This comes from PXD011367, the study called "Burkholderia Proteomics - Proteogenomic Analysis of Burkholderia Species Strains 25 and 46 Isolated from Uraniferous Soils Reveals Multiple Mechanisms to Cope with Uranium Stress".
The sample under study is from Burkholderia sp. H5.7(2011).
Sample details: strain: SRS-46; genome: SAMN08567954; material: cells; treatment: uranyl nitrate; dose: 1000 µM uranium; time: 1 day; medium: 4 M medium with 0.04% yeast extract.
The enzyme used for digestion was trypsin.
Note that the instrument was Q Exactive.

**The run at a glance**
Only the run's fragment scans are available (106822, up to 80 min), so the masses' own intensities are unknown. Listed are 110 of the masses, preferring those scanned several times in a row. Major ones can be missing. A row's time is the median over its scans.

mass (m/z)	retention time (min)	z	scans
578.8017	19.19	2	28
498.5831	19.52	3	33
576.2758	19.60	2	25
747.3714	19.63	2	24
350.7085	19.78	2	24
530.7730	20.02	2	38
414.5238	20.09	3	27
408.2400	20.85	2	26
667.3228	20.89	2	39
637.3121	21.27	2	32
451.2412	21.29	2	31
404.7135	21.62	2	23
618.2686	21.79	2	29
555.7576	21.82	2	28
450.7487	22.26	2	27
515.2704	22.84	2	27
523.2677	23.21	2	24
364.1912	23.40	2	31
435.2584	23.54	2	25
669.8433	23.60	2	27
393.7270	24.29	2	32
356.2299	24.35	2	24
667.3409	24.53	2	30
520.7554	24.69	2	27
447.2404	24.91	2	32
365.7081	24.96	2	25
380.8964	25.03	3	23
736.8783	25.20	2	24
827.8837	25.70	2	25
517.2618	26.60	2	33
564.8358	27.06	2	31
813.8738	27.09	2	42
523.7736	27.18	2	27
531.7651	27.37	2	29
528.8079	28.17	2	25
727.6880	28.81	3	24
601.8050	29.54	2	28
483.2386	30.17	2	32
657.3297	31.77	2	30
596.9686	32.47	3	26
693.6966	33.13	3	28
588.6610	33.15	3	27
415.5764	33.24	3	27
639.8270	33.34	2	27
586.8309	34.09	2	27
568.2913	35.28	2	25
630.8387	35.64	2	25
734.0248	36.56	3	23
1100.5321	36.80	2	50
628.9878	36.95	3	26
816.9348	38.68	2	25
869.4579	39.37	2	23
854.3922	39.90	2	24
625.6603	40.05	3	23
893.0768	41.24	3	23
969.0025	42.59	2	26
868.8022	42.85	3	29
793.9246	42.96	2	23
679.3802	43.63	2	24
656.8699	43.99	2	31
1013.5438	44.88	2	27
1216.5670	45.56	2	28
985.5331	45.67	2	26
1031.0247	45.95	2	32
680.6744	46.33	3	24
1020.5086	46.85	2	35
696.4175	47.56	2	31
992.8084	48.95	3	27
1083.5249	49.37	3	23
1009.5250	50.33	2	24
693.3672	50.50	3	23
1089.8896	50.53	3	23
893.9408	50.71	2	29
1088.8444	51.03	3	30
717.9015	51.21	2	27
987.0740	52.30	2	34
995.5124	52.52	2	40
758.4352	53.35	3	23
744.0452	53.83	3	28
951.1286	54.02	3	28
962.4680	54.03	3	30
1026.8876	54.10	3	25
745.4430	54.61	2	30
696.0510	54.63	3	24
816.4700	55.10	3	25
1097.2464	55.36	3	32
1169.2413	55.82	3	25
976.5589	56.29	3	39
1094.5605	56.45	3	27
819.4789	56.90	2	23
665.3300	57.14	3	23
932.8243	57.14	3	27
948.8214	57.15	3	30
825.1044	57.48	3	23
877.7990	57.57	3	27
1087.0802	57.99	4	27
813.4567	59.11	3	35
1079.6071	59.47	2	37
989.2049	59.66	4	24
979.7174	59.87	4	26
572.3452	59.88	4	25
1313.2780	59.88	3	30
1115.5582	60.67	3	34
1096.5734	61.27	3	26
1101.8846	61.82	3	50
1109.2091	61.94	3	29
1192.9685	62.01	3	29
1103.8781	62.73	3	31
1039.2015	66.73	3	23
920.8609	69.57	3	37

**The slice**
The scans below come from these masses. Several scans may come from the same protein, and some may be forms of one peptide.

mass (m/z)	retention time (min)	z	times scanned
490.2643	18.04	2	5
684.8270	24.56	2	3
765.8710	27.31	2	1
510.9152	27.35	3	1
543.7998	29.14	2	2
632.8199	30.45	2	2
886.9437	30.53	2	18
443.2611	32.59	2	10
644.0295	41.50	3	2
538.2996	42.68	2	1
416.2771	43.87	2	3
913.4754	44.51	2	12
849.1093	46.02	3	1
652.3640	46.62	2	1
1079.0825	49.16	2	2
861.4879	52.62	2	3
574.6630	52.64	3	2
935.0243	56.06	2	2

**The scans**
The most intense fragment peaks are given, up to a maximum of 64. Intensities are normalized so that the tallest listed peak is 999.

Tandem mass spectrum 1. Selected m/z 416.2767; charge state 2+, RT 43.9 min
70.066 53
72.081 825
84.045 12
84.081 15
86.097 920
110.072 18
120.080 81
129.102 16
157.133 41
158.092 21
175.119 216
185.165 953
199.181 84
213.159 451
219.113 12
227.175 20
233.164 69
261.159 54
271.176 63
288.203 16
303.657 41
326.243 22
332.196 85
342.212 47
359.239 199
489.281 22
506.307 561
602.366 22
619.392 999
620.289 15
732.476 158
Matches:
1) VLLFAIR (confidence 99%)
Protein: Lactonase (WK67_00435, A0AAU8U7T0, Burkholderia ubonensis)
Fragment matches:
mz,ion
72.081,immonium V
86.097,immonium L/I
120.080,immonium F
158.092,y1-NH3
175.119,y1
185.165,a2
199.181,int. LL-CO
213.159,b2
219.113,int. FA
227.175,int. LL
233.164,int. LF-CO
261.159,int. LF
271.176,y2-NH3
288.203,y2
326.243,b3
332.196,int. LFA
342.212,y3-NH3
359.239,y3
489.281,y4-NH3
506.307,y4
602.366,y5-NH3
619.392,y5
732.476,y6

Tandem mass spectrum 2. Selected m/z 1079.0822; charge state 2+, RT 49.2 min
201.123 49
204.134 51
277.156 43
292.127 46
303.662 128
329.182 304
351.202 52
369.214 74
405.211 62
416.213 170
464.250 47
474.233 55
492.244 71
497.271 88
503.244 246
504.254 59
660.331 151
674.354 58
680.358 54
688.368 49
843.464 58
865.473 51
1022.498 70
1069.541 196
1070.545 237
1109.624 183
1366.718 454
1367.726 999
Matches:
1) TVQYLSVPSLPEGVAISPDGK (confidence 90%)
Protein: Lactonase (WK67_00435, A0AAU8U7T0, Burkholderia ubonensis)
Fragment matches:
mz,ion
201.123,b2
204.134,y2
277.156,int. YL
292.127,int. QY
329.182,b3
369.214,int. AISP
405.211,int. QYL
416.213,y4
464.250,a4
474.233,b4-H2O
492.244,b4
503.244,y5
674.354,b6-H2O
1069.541,y11
1070.545,y11 isotope
1366.718,y14

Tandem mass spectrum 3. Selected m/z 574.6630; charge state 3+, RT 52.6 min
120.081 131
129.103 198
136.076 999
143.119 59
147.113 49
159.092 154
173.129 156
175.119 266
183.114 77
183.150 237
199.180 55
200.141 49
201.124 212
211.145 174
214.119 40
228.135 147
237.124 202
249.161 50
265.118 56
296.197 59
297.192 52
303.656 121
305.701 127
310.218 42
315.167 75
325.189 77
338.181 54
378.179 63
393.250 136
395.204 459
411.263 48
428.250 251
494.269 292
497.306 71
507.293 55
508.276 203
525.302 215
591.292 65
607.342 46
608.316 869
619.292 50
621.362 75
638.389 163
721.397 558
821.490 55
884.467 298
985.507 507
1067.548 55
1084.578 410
Matches:
1) ISLNPIVTYLNVGYR (confidence 90%)
Protein: OmpW family protein (CO711_10240, A0ABN5CR87, Burkholderia cepacia)
Fragment matches:
mz,ion
136.076,immonium Y
173.129,a2
175.119,y1
183.114,b2-H2O
183.150,int. PI-CO
200.141,int. LN-CO
201.124,b2
211.145,int. PI
214.119,int. NV
228.135,int. LN
237.124,int. TY-CO
265.118,int. TY
296.197,b3-H2O
315.167,int. SLN
325.189,int. LNP
338.181,y2
378.179,y3-NH3
395.204,y3
411.263,int. PIVT
428.250,b4
494.269,y4
497.306,a5
507.293,b5-H2O
508.276,b5-NH3
525.302,b5
591.292,y5-NH3
608.316,y5
621.362,b6-NH3
638.389,b6
721.397,y6
884.467,y7
985.507,y8
1067.548,y9-NH3
1084.578,y9

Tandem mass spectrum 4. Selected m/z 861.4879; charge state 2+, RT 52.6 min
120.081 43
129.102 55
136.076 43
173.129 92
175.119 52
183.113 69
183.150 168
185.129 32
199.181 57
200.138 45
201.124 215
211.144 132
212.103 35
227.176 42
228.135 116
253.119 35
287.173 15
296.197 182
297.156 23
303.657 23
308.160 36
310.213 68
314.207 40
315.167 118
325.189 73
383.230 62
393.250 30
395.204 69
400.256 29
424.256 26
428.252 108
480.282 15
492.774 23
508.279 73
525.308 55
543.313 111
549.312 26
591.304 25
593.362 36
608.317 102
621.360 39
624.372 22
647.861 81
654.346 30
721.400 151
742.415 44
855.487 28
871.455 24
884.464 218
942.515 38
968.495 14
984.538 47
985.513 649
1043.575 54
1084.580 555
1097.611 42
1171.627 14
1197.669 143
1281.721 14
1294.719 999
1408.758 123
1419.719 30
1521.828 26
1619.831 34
Same neutral mass as scan 3, at another charge and at about the same time. Shared peaks include that scan's b5, y1, y3, y5, y6, y7, y8 and y9.
Matches:
1) ISLNPIVTYLNVGYR (confidence 99%)
Protein: OmpW family protein (CO711_10240, A0ABN5CR87, Burkholderia cepacia)
Fragment matches:
mz,ion
136.076,immonium Y
173.129,a2
175.119,y1
183.113,b2-H2O
183.150,int. PI-CO
200.138,int. LN-CO
201.124,b2
211.144,int. PI
212.103,int. NP
228.135,int. LN
296.197,b3-H2O
297.156,int. SLN-H2O
310.213,int. PIV
314.207,b3
315.167,int. SLN
325.189,int. LNP
395.204,y3
400.256,a4
424.256,int. NPIV
428.252,b4
508.279,b5-NH3
525.308,b5
608.317,y5
621.360,b6-NH3
647.861,y11++
721.400,y6
884.464,y7
984.538,b9-NH3
985.513,y8
1084.580,y9
1197.669,y10
1294.719,y11
1408.758,y12

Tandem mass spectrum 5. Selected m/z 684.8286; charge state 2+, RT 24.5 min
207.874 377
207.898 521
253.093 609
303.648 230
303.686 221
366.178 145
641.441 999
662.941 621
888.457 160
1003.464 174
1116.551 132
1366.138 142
Matches:
1) DHLDTGSVASPNR (confidence 90%)
Protein: Urocanate hydratase (hutU, A0AA88Z2X5, Burkholderia cepacia)
Fragment matches:
mz,ion
253.093,b2
366.178,b3
888.457,y9
1003.464,y10
1116.551,y11

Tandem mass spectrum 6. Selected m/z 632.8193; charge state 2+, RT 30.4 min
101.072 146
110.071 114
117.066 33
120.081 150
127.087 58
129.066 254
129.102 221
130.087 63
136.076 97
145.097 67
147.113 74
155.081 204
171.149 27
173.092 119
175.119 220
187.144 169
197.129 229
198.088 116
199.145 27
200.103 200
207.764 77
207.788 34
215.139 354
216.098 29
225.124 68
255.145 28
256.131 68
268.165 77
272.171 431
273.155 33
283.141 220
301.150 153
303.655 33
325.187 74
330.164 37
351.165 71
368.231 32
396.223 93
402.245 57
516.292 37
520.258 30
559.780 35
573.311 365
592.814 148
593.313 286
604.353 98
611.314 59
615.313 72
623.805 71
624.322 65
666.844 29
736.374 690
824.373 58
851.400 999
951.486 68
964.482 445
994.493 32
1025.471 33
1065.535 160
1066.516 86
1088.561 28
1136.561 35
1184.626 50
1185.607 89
Matches:
1) GAATLDYGNNIR (confidence 99%)
Protein: Urocanate hydratase (hutU, A0AA88Z2X5, Burkholderia cepacia)
Fragment matches:
mz,ion
101.072,a2
129.066,b2
136.076,immonium Y
145.097,int. AT-CO
155.081,int. AT-H2O
173.092,int. AT
175.119,y1
187.144,int. TL-CO
197.129,int. TL-H2O
200.103,b3
215.139,int. TL
273.155,a4
283.141,b4-H2O
301.150,b4
330.164,int. TLD
396.223,b5-H2O
402.245,y3
516.292,y4
559.780,y10-H2O++
573.311,y5
623.805,p-H2O++
736.374,y6
851.400,y7
964.482,y8
1065.535,y9
1136.561,y10

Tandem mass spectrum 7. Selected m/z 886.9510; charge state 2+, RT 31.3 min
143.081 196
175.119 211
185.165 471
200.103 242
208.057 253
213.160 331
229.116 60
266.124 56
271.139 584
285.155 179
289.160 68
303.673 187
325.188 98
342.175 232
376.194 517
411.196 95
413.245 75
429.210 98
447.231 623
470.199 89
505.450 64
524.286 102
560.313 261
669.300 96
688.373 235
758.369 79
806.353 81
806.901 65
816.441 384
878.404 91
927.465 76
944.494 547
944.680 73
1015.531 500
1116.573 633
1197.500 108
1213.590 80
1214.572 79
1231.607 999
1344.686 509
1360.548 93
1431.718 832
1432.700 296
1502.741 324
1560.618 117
Matches: not identified

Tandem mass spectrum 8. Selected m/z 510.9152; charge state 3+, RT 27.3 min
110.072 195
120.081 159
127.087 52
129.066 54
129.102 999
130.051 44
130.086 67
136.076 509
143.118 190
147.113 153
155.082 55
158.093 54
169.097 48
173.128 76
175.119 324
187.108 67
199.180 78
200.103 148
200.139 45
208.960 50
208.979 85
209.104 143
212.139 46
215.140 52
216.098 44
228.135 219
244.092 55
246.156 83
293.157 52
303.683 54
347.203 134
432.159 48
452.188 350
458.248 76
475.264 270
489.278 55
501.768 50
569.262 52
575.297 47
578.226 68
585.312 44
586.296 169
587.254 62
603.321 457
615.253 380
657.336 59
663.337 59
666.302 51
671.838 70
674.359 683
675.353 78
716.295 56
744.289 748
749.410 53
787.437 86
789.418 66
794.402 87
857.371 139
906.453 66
Matches:
1) HADAGYELAQQTAR (confidence 99%)
Protein: Urocanate hydratase (hutU, A0AA88Z2X5, Burkholderia cepacia)
Fragment matches:
mz,ion
110.072,immonium H
129.066,int. AG
136.076,immonium Y
158.093,y1-NH3
175.119,y1
200.103,int. AQ
209.104,b2
244.092,int. DAG
246.156,y2
293.157,y5-H2O++
347.203,y3
452.188,b5
475.264,y4
585.312,y5-H2O
586.296,y5-NH3
587.254,a6
603.321,y5
615.253,b6
657.336,y6-NH3
674.359,y6
716.295,a7
744.289,b7
787.437,y7
857.371,b8

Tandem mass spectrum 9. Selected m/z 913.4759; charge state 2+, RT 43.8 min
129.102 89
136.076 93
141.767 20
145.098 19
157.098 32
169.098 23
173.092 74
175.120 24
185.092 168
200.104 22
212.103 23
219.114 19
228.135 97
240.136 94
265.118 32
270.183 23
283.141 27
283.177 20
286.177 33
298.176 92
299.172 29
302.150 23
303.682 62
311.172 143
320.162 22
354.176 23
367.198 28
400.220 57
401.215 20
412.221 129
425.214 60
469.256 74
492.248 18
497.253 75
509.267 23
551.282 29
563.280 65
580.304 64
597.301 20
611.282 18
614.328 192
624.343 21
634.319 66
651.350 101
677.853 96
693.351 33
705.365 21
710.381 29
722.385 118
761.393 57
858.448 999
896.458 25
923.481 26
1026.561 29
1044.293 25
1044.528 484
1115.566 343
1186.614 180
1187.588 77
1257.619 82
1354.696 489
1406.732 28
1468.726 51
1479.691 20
Matches: no confident match

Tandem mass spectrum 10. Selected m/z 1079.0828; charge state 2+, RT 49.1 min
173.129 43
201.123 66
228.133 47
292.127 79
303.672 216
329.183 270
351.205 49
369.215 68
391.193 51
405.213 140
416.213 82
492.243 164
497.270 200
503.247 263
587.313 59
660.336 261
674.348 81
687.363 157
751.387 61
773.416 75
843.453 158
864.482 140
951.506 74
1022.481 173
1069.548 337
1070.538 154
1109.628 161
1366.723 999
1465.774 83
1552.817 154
The same precursor as scan 2 and at about the same time. Recurring here: scan 2's b2, b3, b4, y4, y5, y11 and y14.
Matches:
1) TVQYLSVPSLPEGVAISPDGK (confidence 99%)
Protein: Lactonase (WK67_00435, A0AAU8U7T0, Burkholderia ubonensis)
Fragment matches:
mz,ion
173.129,a2
201.123,b2
228.133,int. VQ
292.127,int. QY
329.183,b3
369.215,int. AISP
405.213,int. QYL
416.213,y4
492.243,b4
503.247,y5
587.313,b5-H2O
674.348,b6-H2O
687.363,y7
773.416,b7-H2O
843.453,y9
1069.548,y11
1366.723,y14
1465.774,y15
1552.817,y16

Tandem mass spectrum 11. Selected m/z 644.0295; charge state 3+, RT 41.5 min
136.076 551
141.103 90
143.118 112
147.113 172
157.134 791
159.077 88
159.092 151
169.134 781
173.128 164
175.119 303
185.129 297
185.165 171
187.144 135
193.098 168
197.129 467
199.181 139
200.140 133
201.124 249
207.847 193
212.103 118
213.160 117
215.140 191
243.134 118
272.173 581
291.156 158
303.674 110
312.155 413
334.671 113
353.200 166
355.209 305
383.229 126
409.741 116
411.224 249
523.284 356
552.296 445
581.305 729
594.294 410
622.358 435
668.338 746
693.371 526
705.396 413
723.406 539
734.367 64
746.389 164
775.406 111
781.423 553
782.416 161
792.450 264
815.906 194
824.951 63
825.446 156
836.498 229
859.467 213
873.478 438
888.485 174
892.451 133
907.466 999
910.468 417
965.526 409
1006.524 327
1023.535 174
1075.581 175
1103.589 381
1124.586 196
Matches:
1) ALPPGGTLVTLELSPEHAK (confidence 99%)
Protein: Methyltransferase (VL15_10010, A0A0J5XA90, Burkholderia cepacia)
Fragment matches:
mz,ion
147.113,y1
157.134,a2
185.129,b2
200.140,y2-H2O
201.124,y2-NH3
212.103,int. PGG
291.156,y5++
334.671,y6++
355.209,y3
581.305,y5
668.338,y6
781.423,y7
824.951,y16++
873.478,y17++
892.451,y8-H2O
910.468,y8
1006.524,y9-NH3
1124.586,y10

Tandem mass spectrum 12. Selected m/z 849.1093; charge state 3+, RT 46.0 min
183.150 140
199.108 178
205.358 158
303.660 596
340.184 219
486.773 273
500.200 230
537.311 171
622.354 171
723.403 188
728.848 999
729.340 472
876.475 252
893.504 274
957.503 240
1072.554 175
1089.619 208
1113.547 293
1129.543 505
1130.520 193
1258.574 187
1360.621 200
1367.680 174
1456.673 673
Matches: no confident match

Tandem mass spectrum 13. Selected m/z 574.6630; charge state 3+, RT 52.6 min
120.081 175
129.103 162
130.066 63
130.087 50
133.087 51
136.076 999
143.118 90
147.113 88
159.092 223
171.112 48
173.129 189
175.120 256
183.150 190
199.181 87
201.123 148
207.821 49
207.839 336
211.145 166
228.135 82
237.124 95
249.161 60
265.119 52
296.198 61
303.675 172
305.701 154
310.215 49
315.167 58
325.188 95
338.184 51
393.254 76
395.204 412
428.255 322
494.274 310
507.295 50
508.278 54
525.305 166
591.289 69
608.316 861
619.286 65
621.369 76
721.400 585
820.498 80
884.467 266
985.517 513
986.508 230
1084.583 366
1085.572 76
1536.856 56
Same precursor as scan 3 and at about the same time. The peaks in common include that scan's y2, y3, y4, y5, y6, y7, y8 and y9.
Matches:
1) ISLNPIVTYLNVGYR (confidence 90%)
Protein: OmpW family protein (CO711_10240, A0ABN5CR87, Burkholderia cepacia)
Fragment matches:
mz,ion
136.076,immonium Y
173.129,a2
175.120,y1
183.150,int. PI-CO
201.123,b2
211.145,int. PI
228.135,int. LN
237.124,int. TY-CO
265.119,int. TY
296.198,b3-H2O
310.215,int. PIV
315.167,int. SLN
325.188,int. LNP
338.184,y2
395.204,y3
428.255,b4
494.274,y4
507.295,b5-H2O
508.278,b5-NH3
525.305,b5
591.289,y5-NH3
608.316,y5
621.369,b6-NH3
721.400,y6
820.498,b8-H2O
884.467,y7
985.517,y8
1084.583,y9

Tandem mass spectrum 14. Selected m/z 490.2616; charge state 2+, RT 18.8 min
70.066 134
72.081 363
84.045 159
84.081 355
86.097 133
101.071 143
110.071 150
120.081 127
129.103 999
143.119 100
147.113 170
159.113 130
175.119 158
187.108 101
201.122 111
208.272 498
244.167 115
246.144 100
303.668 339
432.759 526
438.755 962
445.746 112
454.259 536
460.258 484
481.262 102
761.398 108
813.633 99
Matches: no reliable match

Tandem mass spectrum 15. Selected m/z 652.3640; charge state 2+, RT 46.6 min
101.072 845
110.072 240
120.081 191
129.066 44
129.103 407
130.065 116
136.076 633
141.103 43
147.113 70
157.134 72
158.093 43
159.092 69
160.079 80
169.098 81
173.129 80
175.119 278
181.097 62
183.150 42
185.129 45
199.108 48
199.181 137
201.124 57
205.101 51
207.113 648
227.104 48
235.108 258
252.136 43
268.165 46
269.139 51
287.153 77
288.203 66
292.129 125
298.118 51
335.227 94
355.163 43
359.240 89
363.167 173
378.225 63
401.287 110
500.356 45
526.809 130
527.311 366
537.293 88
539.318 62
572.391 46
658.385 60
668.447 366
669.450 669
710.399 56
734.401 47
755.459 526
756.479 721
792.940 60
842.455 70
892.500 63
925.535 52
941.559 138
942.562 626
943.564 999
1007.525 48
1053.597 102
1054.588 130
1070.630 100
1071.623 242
Matches:
1) AYQWSPAVLLR (confidence 99%)
Protein: OmpW family protein (CO711_10240, A0ABN5CR87, Burkholderia cepacia)
Fragment matches:
mz,ion
101.072,immonium Q
136.076,immonium Y
158.093,y1-NH3
159.092,immonium W
175.119,y1
207.113,a2
235.108,b2
268.165,int. PAV
288.203,y2
363.167,b3
401.287,y3
500.356,y4
668.447,y6
941.559,y8

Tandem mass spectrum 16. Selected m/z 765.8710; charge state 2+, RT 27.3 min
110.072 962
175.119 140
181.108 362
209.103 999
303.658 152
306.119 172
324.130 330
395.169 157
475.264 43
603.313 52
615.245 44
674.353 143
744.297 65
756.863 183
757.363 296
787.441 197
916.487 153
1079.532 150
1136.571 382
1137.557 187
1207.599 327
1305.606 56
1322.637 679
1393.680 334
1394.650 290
Same neutral mass as scan 8, in a different charge state and at about the same time. Shared peaks include scan 8's b2, b6, b7, y1, y4, y5, y6 and y7.
Matches:
1) HADAGYELAQQTAR (confidence 99%)
Protein: Urocanate hydratase (hutU, A0AA88Z2X5, Burkholderia cepacia)
Fragment matches:
mz,ion
110.072,immonium H
175.119,y1
181.108,a2
209.103,b2
306.119,b3-H2O
324.130,b3
395.169,b4
475.264,y4
603.313,y5
615.245,b6
674.353,y6
744.297,b7
756.863,p-H2O++
757.363,p-NH3++
787.441,y7
916.487,y8
1079.532,y9
1136.571,y10
1207.599,y11
1305.606,y12-NH3
1322.637,y12
1393.680,y13

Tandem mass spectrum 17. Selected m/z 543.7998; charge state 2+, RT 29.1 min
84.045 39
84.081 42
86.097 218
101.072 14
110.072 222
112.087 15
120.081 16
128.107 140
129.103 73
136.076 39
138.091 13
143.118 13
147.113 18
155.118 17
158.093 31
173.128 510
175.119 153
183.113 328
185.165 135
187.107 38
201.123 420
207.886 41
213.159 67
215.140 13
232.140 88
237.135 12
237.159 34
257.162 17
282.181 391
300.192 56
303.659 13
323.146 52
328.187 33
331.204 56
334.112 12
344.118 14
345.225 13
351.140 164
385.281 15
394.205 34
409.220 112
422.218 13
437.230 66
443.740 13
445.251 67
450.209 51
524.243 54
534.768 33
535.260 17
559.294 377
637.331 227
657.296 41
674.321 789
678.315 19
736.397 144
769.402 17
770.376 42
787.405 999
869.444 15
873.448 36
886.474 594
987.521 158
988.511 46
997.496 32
Matches:
1) VTVLDNNVGR (confidence 99%)
Protein: Alanine dehydrogenase (ald, A0AB74D7X3, Burkholderia ubonensis)
Fragment matches:
mz,ion
86.097,immonium L/I
112.087,immonium R-NH3
158.093,y1-NH3
173.128,a2
175.119,y1
183.113,b2-H2O
185.165,int. VL-CO
201.123,b2
213.159,int. VL
232.140,y2
282.181,b3-H2O
300.192,b3
328.187,int. VLD
344.118,int. DNN
394.205,y7++
443.740,y8++
445.251,y4
559.294,y5
657.296,y6-NH3
674.321,y6
769.402,y7-H2O
770.376,y7-NH3
787.405,y7
869.444,y8-NH3
886.474,y8
987.521,y9

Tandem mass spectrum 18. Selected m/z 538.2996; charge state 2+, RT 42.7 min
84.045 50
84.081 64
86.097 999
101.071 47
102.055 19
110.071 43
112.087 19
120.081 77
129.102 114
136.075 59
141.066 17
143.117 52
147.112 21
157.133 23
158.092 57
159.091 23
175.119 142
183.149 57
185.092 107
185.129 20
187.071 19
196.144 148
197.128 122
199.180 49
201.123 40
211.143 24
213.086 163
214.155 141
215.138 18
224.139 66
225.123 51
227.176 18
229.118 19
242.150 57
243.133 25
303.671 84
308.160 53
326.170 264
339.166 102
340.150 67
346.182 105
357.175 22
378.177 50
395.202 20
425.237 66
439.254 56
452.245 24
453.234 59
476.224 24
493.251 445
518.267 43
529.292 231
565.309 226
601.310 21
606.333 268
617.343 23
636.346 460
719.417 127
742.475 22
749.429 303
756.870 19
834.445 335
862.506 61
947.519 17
Matches:
1) QLDLVFANR (confidence 90%)
Protein: a variant or close relative of Alanine dehydrogenase (ald, A0AB74D7X3, Burkholderia ubonensis)
Fragment matches:
mz,ion
84.045,immonium Q-NH3
86.097,immonium L/I
101.071,a1
112.087,immonium R-NH3
120.081,immonium F
158.092,y1-NH3
175.119,y1
201.123,int. LD-CO
214.155,a2
224.139,b2-H2O
225.123,b2-NH3
229.118,int. LD
242.150,b2
303.671,y5++
339.166,b3-H2O
340.150,b3-NH3
357.175,b3
452.245,b4-H2O
453.234,b4-NH3
529.292,p-H2O++
606.333,y5
719.417,y6
834.445,y7
947.519,y8

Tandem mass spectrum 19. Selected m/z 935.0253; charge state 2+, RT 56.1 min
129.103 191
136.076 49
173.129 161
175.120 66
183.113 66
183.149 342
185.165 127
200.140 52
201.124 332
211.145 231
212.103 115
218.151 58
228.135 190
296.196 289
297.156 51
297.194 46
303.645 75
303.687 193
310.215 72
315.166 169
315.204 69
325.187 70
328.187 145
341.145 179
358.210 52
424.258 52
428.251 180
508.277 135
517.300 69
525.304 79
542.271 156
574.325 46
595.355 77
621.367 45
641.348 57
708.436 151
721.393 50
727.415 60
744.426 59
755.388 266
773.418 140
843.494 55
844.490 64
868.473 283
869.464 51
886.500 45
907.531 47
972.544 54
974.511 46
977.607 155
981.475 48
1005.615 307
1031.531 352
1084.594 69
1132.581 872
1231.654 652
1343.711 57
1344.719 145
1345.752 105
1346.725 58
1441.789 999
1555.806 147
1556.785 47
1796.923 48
Against scan 3, this peptide measures about 147.07 Da heavier. Recurring here: that scan's b2, b4 and b5. Shifted by that mass: scan 3's y3 to 542.271 (y4 here), y4 to 641.348 (y5 here), y5 to 755.388 (y6 here), y6 to 868.473 (y7 here), y7 to 1031.531 (y8 here).
Matches:
1) ISLNPIVTYLNVGYRF (confidence 99%)
Protein: OmpW family protein (CO711_10240, A0ABN5CR87, Burkholderia cepacia)
Fragment matches:
mz,ion
136.076,immonium Y
173.129,a2
183.113,b2-H2O
183.149,int. PI-CO
200.140,int. LN-CO
201.124,b2
211.145,int. PI
212.103,int. NP
228.135,int. LN
296.196,b3-H2O
297.156,int. SLN-H2O
310.215,int. PIV
315.166,int. SLN
325.187,int. LNP
424.258,int. NPIV
428.251,b4
508.277,b5-NH3
525.304,b5
542.271,y4
574.325,int. PIVTY
621.367,b6-NH3
641.348,y5
721.393,y12++
755.388,y6
868.473,y7
869.464,y15-H2O++
1031.531,y8
1132.581,y9
1231.654,y10
1344.719,y11
1441.789,y12
1555.806,y13

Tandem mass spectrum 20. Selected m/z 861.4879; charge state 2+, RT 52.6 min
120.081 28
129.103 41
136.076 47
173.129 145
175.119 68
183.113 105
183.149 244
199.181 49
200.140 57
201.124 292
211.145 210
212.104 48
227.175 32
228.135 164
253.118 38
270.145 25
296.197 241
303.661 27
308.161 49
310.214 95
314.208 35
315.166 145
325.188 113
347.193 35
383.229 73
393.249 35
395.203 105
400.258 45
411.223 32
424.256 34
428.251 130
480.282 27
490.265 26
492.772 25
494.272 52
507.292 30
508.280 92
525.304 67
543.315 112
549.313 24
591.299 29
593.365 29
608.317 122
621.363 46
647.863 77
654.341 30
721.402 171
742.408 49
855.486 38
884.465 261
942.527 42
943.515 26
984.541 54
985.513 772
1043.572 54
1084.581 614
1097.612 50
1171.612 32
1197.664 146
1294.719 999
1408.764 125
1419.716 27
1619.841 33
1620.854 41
The same precursor as scan 4 and at about the same time. The peaks in common include that scan's y6, y7, y8, y9, y10, y11, y11++ and y12.
Matches:
1) ISLNPIVTYLNVGYR (confidence 99%)
Protein: OmpW family protein (CO711_10240, A0ABN5CR87, Burkholderia cepacia)
Fragment matches:
mz,ion
136.076,immonium Y
173.129,a2
175.119,y1
183.113,b2-H2O
183.149,int. PI-CO
200.140,int. LN-CO
201.124,b2
211.145,int. PI
212.104,int. NP
228.135,int. LN
296.197,b3-H2O
310.214,int. PIV
314.208,b3
315.166,int. SLN
325.188,int. LNP
395.203,y3
400.258,a4
411.223,b4-NH3
424.256,int. NPIV
428.251,b4
490.265,int. YLNV
494.272,y4
507.292,b5-H2O
508.280,b5-NH3
525.304,b5
608.317,y5
621.363,b6-NH3
647.863,y11++
721.402,y6
884.465,y7
984.541,b9-NH3
985.513,y8
1084.581,y9
1197.664,y10
1294.719,y11
1408.764,y12

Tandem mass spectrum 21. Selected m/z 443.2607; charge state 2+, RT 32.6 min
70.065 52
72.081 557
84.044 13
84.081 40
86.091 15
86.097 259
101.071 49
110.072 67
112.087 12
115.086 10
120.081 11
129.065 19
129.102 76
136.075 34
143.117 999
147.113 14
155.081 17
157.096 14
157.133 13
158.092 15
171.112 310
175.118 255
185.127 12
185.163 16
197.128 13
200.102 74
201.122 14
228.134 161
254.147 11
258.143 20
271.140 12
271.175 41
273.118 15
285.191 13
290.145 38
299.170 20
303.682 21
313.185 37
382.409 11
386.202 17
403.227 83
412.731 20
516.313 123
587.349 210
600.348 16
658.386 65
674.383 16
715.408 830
Matches:
1) VAQALLDR (confidence 80%)
2) VAQAIVER (confidence 10%)
Protein: MurR/RpiR family transcriptional regulator (E3D37_33665, A0AAQ1YS20, Burkholderia cepacia), if the peptide is right
Fragment matches (first sequence):
mz,ion
72.081,immonium V
84.044,immonium Q-NH3
86.097,immonium L/I
101.071,immonium Q
112.087,immonium R-NH3
143.117,a2
157.133,int. AL-CO
158.092,y1-NH3
171.112,b2
175.118,y1
185.127,int. AL
200.102,int. AQ
271.140,int. AQA
271.175,a3
273.118,y2-NH3
290.145,y2
299.170,b3
313.185,int. QAL
386.202,y3-NH3
403.227,y3
516.313,y4
587.349,y5
715.408,y6

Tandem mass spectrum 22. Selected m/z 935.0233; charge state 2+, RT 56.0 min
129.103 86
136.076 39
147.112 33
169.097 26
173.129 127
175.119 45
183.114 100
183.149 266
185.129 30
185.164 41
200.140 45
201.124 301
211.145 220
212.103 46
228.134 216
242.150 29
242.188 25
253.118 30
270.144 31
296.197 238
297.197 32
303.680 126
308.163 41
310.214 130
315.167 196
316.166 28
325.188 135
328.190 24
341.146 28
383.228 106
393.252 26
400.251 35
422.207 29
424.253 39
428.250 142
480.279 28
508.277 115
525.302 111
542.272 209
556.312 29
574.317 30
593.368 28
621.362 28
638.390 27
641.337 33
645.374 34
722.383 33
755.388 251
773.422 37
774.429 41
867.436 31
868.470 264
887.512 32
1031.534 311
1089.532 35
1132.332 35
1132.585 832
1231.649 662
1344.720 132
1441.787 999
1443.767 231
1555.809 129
The same precursor as scan 19 and at about the same time. Shared peaks include scan 19's y6, y7, y8, y9, y10, y11, y12 and y13.
Matches:
1) ISLNPIVTYLNVGYRF (confidence 99%)
Protein: OmpW family protein (CO711_10240, A0ABN5CR87, Burkholderia cepacia)
Fragment matches:
mz,ion
136.076,immonium Y
173.129,a2
183.114,b2-H2O
183.149,int. PI-CO
200.140,int. LN-CO
201.124,b2
211.145,int. PI
212.103,int. NP
228.134,int. LN
296.197,b3-H2O
310.214,int. PIV
315.167,int. SLN
325.188,int. LNP
424.253,int. NPIV
428.250,b4
508.277,b5-NH3
525.302,b5
542.272,y4
621.362,b6-NH3
638.390,b6
641.337,y5
755.388,y6
868.470,y7
1031.534,y8
1132.585,y9
1231.649,y10
1344.720,y11
1441.787,y12
1555.809,y13

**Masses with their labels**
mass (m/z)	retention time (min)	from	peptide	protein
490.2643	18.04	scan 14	not assigned	-
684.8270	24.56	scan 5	DHLDTGSVASPNR	hutU
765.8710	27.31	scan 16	HADAGYELAQQTAR	hutU
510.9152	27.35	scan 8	HADAGYELAQQTAR	hutU
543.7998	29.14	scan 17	VTVLDNNVGR	ald
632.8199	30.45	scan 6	GAATLDYGNNIR	hutU
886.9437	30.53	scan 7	not assigned	-
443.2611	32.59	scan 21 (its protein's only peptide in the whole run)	VAQALLDR (uncertain)	MurR/RpiR family transcriptional regulator (A0AAQ1YS20), if the peptide is right (rests on one peptide)
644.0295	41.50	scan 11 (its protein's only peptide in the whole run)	ALPPGGTLVTLELSPEHAK	Methyltransferase (A0A0J5XA90) (rests on one peptide)
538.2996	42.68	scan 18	QLDLVFANR	a variant or close relative of ald
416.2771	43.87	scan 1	VLLFAIR	Lactonase (A0AAU8U7T0)
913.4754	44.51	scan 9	not assigned	-
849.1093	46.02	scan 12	not assigned	-
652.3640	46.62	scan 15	AYQWSPAVLLR	OmpW family protein (A0ABN5CR87)
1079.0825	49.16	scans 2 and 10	TVQYLSVPSLPEGVAISPDGK	Lactonase (A0AAU8U7T0)
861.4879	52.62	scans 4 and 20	ISLNPIVTYLNVGYR	OmpW family protein (A0ABN5CR87)
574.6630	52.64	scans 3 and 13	ISLNPIVTYLNVGYR	OmpW family protein (A0ABN5CR87)
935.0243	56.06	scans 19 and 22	ISLNPIVTYLNVGYRF	OmpW family protein (A0ABN5CR87)

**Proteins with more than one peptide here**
- Scans 1, 2 and 10: 2 peptides of Lactonase (WK67_00435, A0AAU8U7T0, Burkholderia ubonensis). These scans cover residues 275-295 and 320-326 of its 395 residues.
- Scans 3, 4, 13, 15, 19, 20 and 22: 3 peptides of OmpW family protein (CO711_10240, A0ABN5CR87, Burkholderia cepacia). These scans cover residues 116-126 and 228-243 of its 243 residues.
- Scans 5, 6, 8 and 16: 3 peptides of Urocanate hydratase (hutU, A0AA88Z2X5, Burkholderia cepacia). These scans cover residues 322-333, 448-460 and 538-551 of its 562 residues.
- Scans 17 and 18: 2 peptides of Alanine dehydrogenase (ald, A0AB74D7X3, Burkholderia ubonensis) or of its close relatives.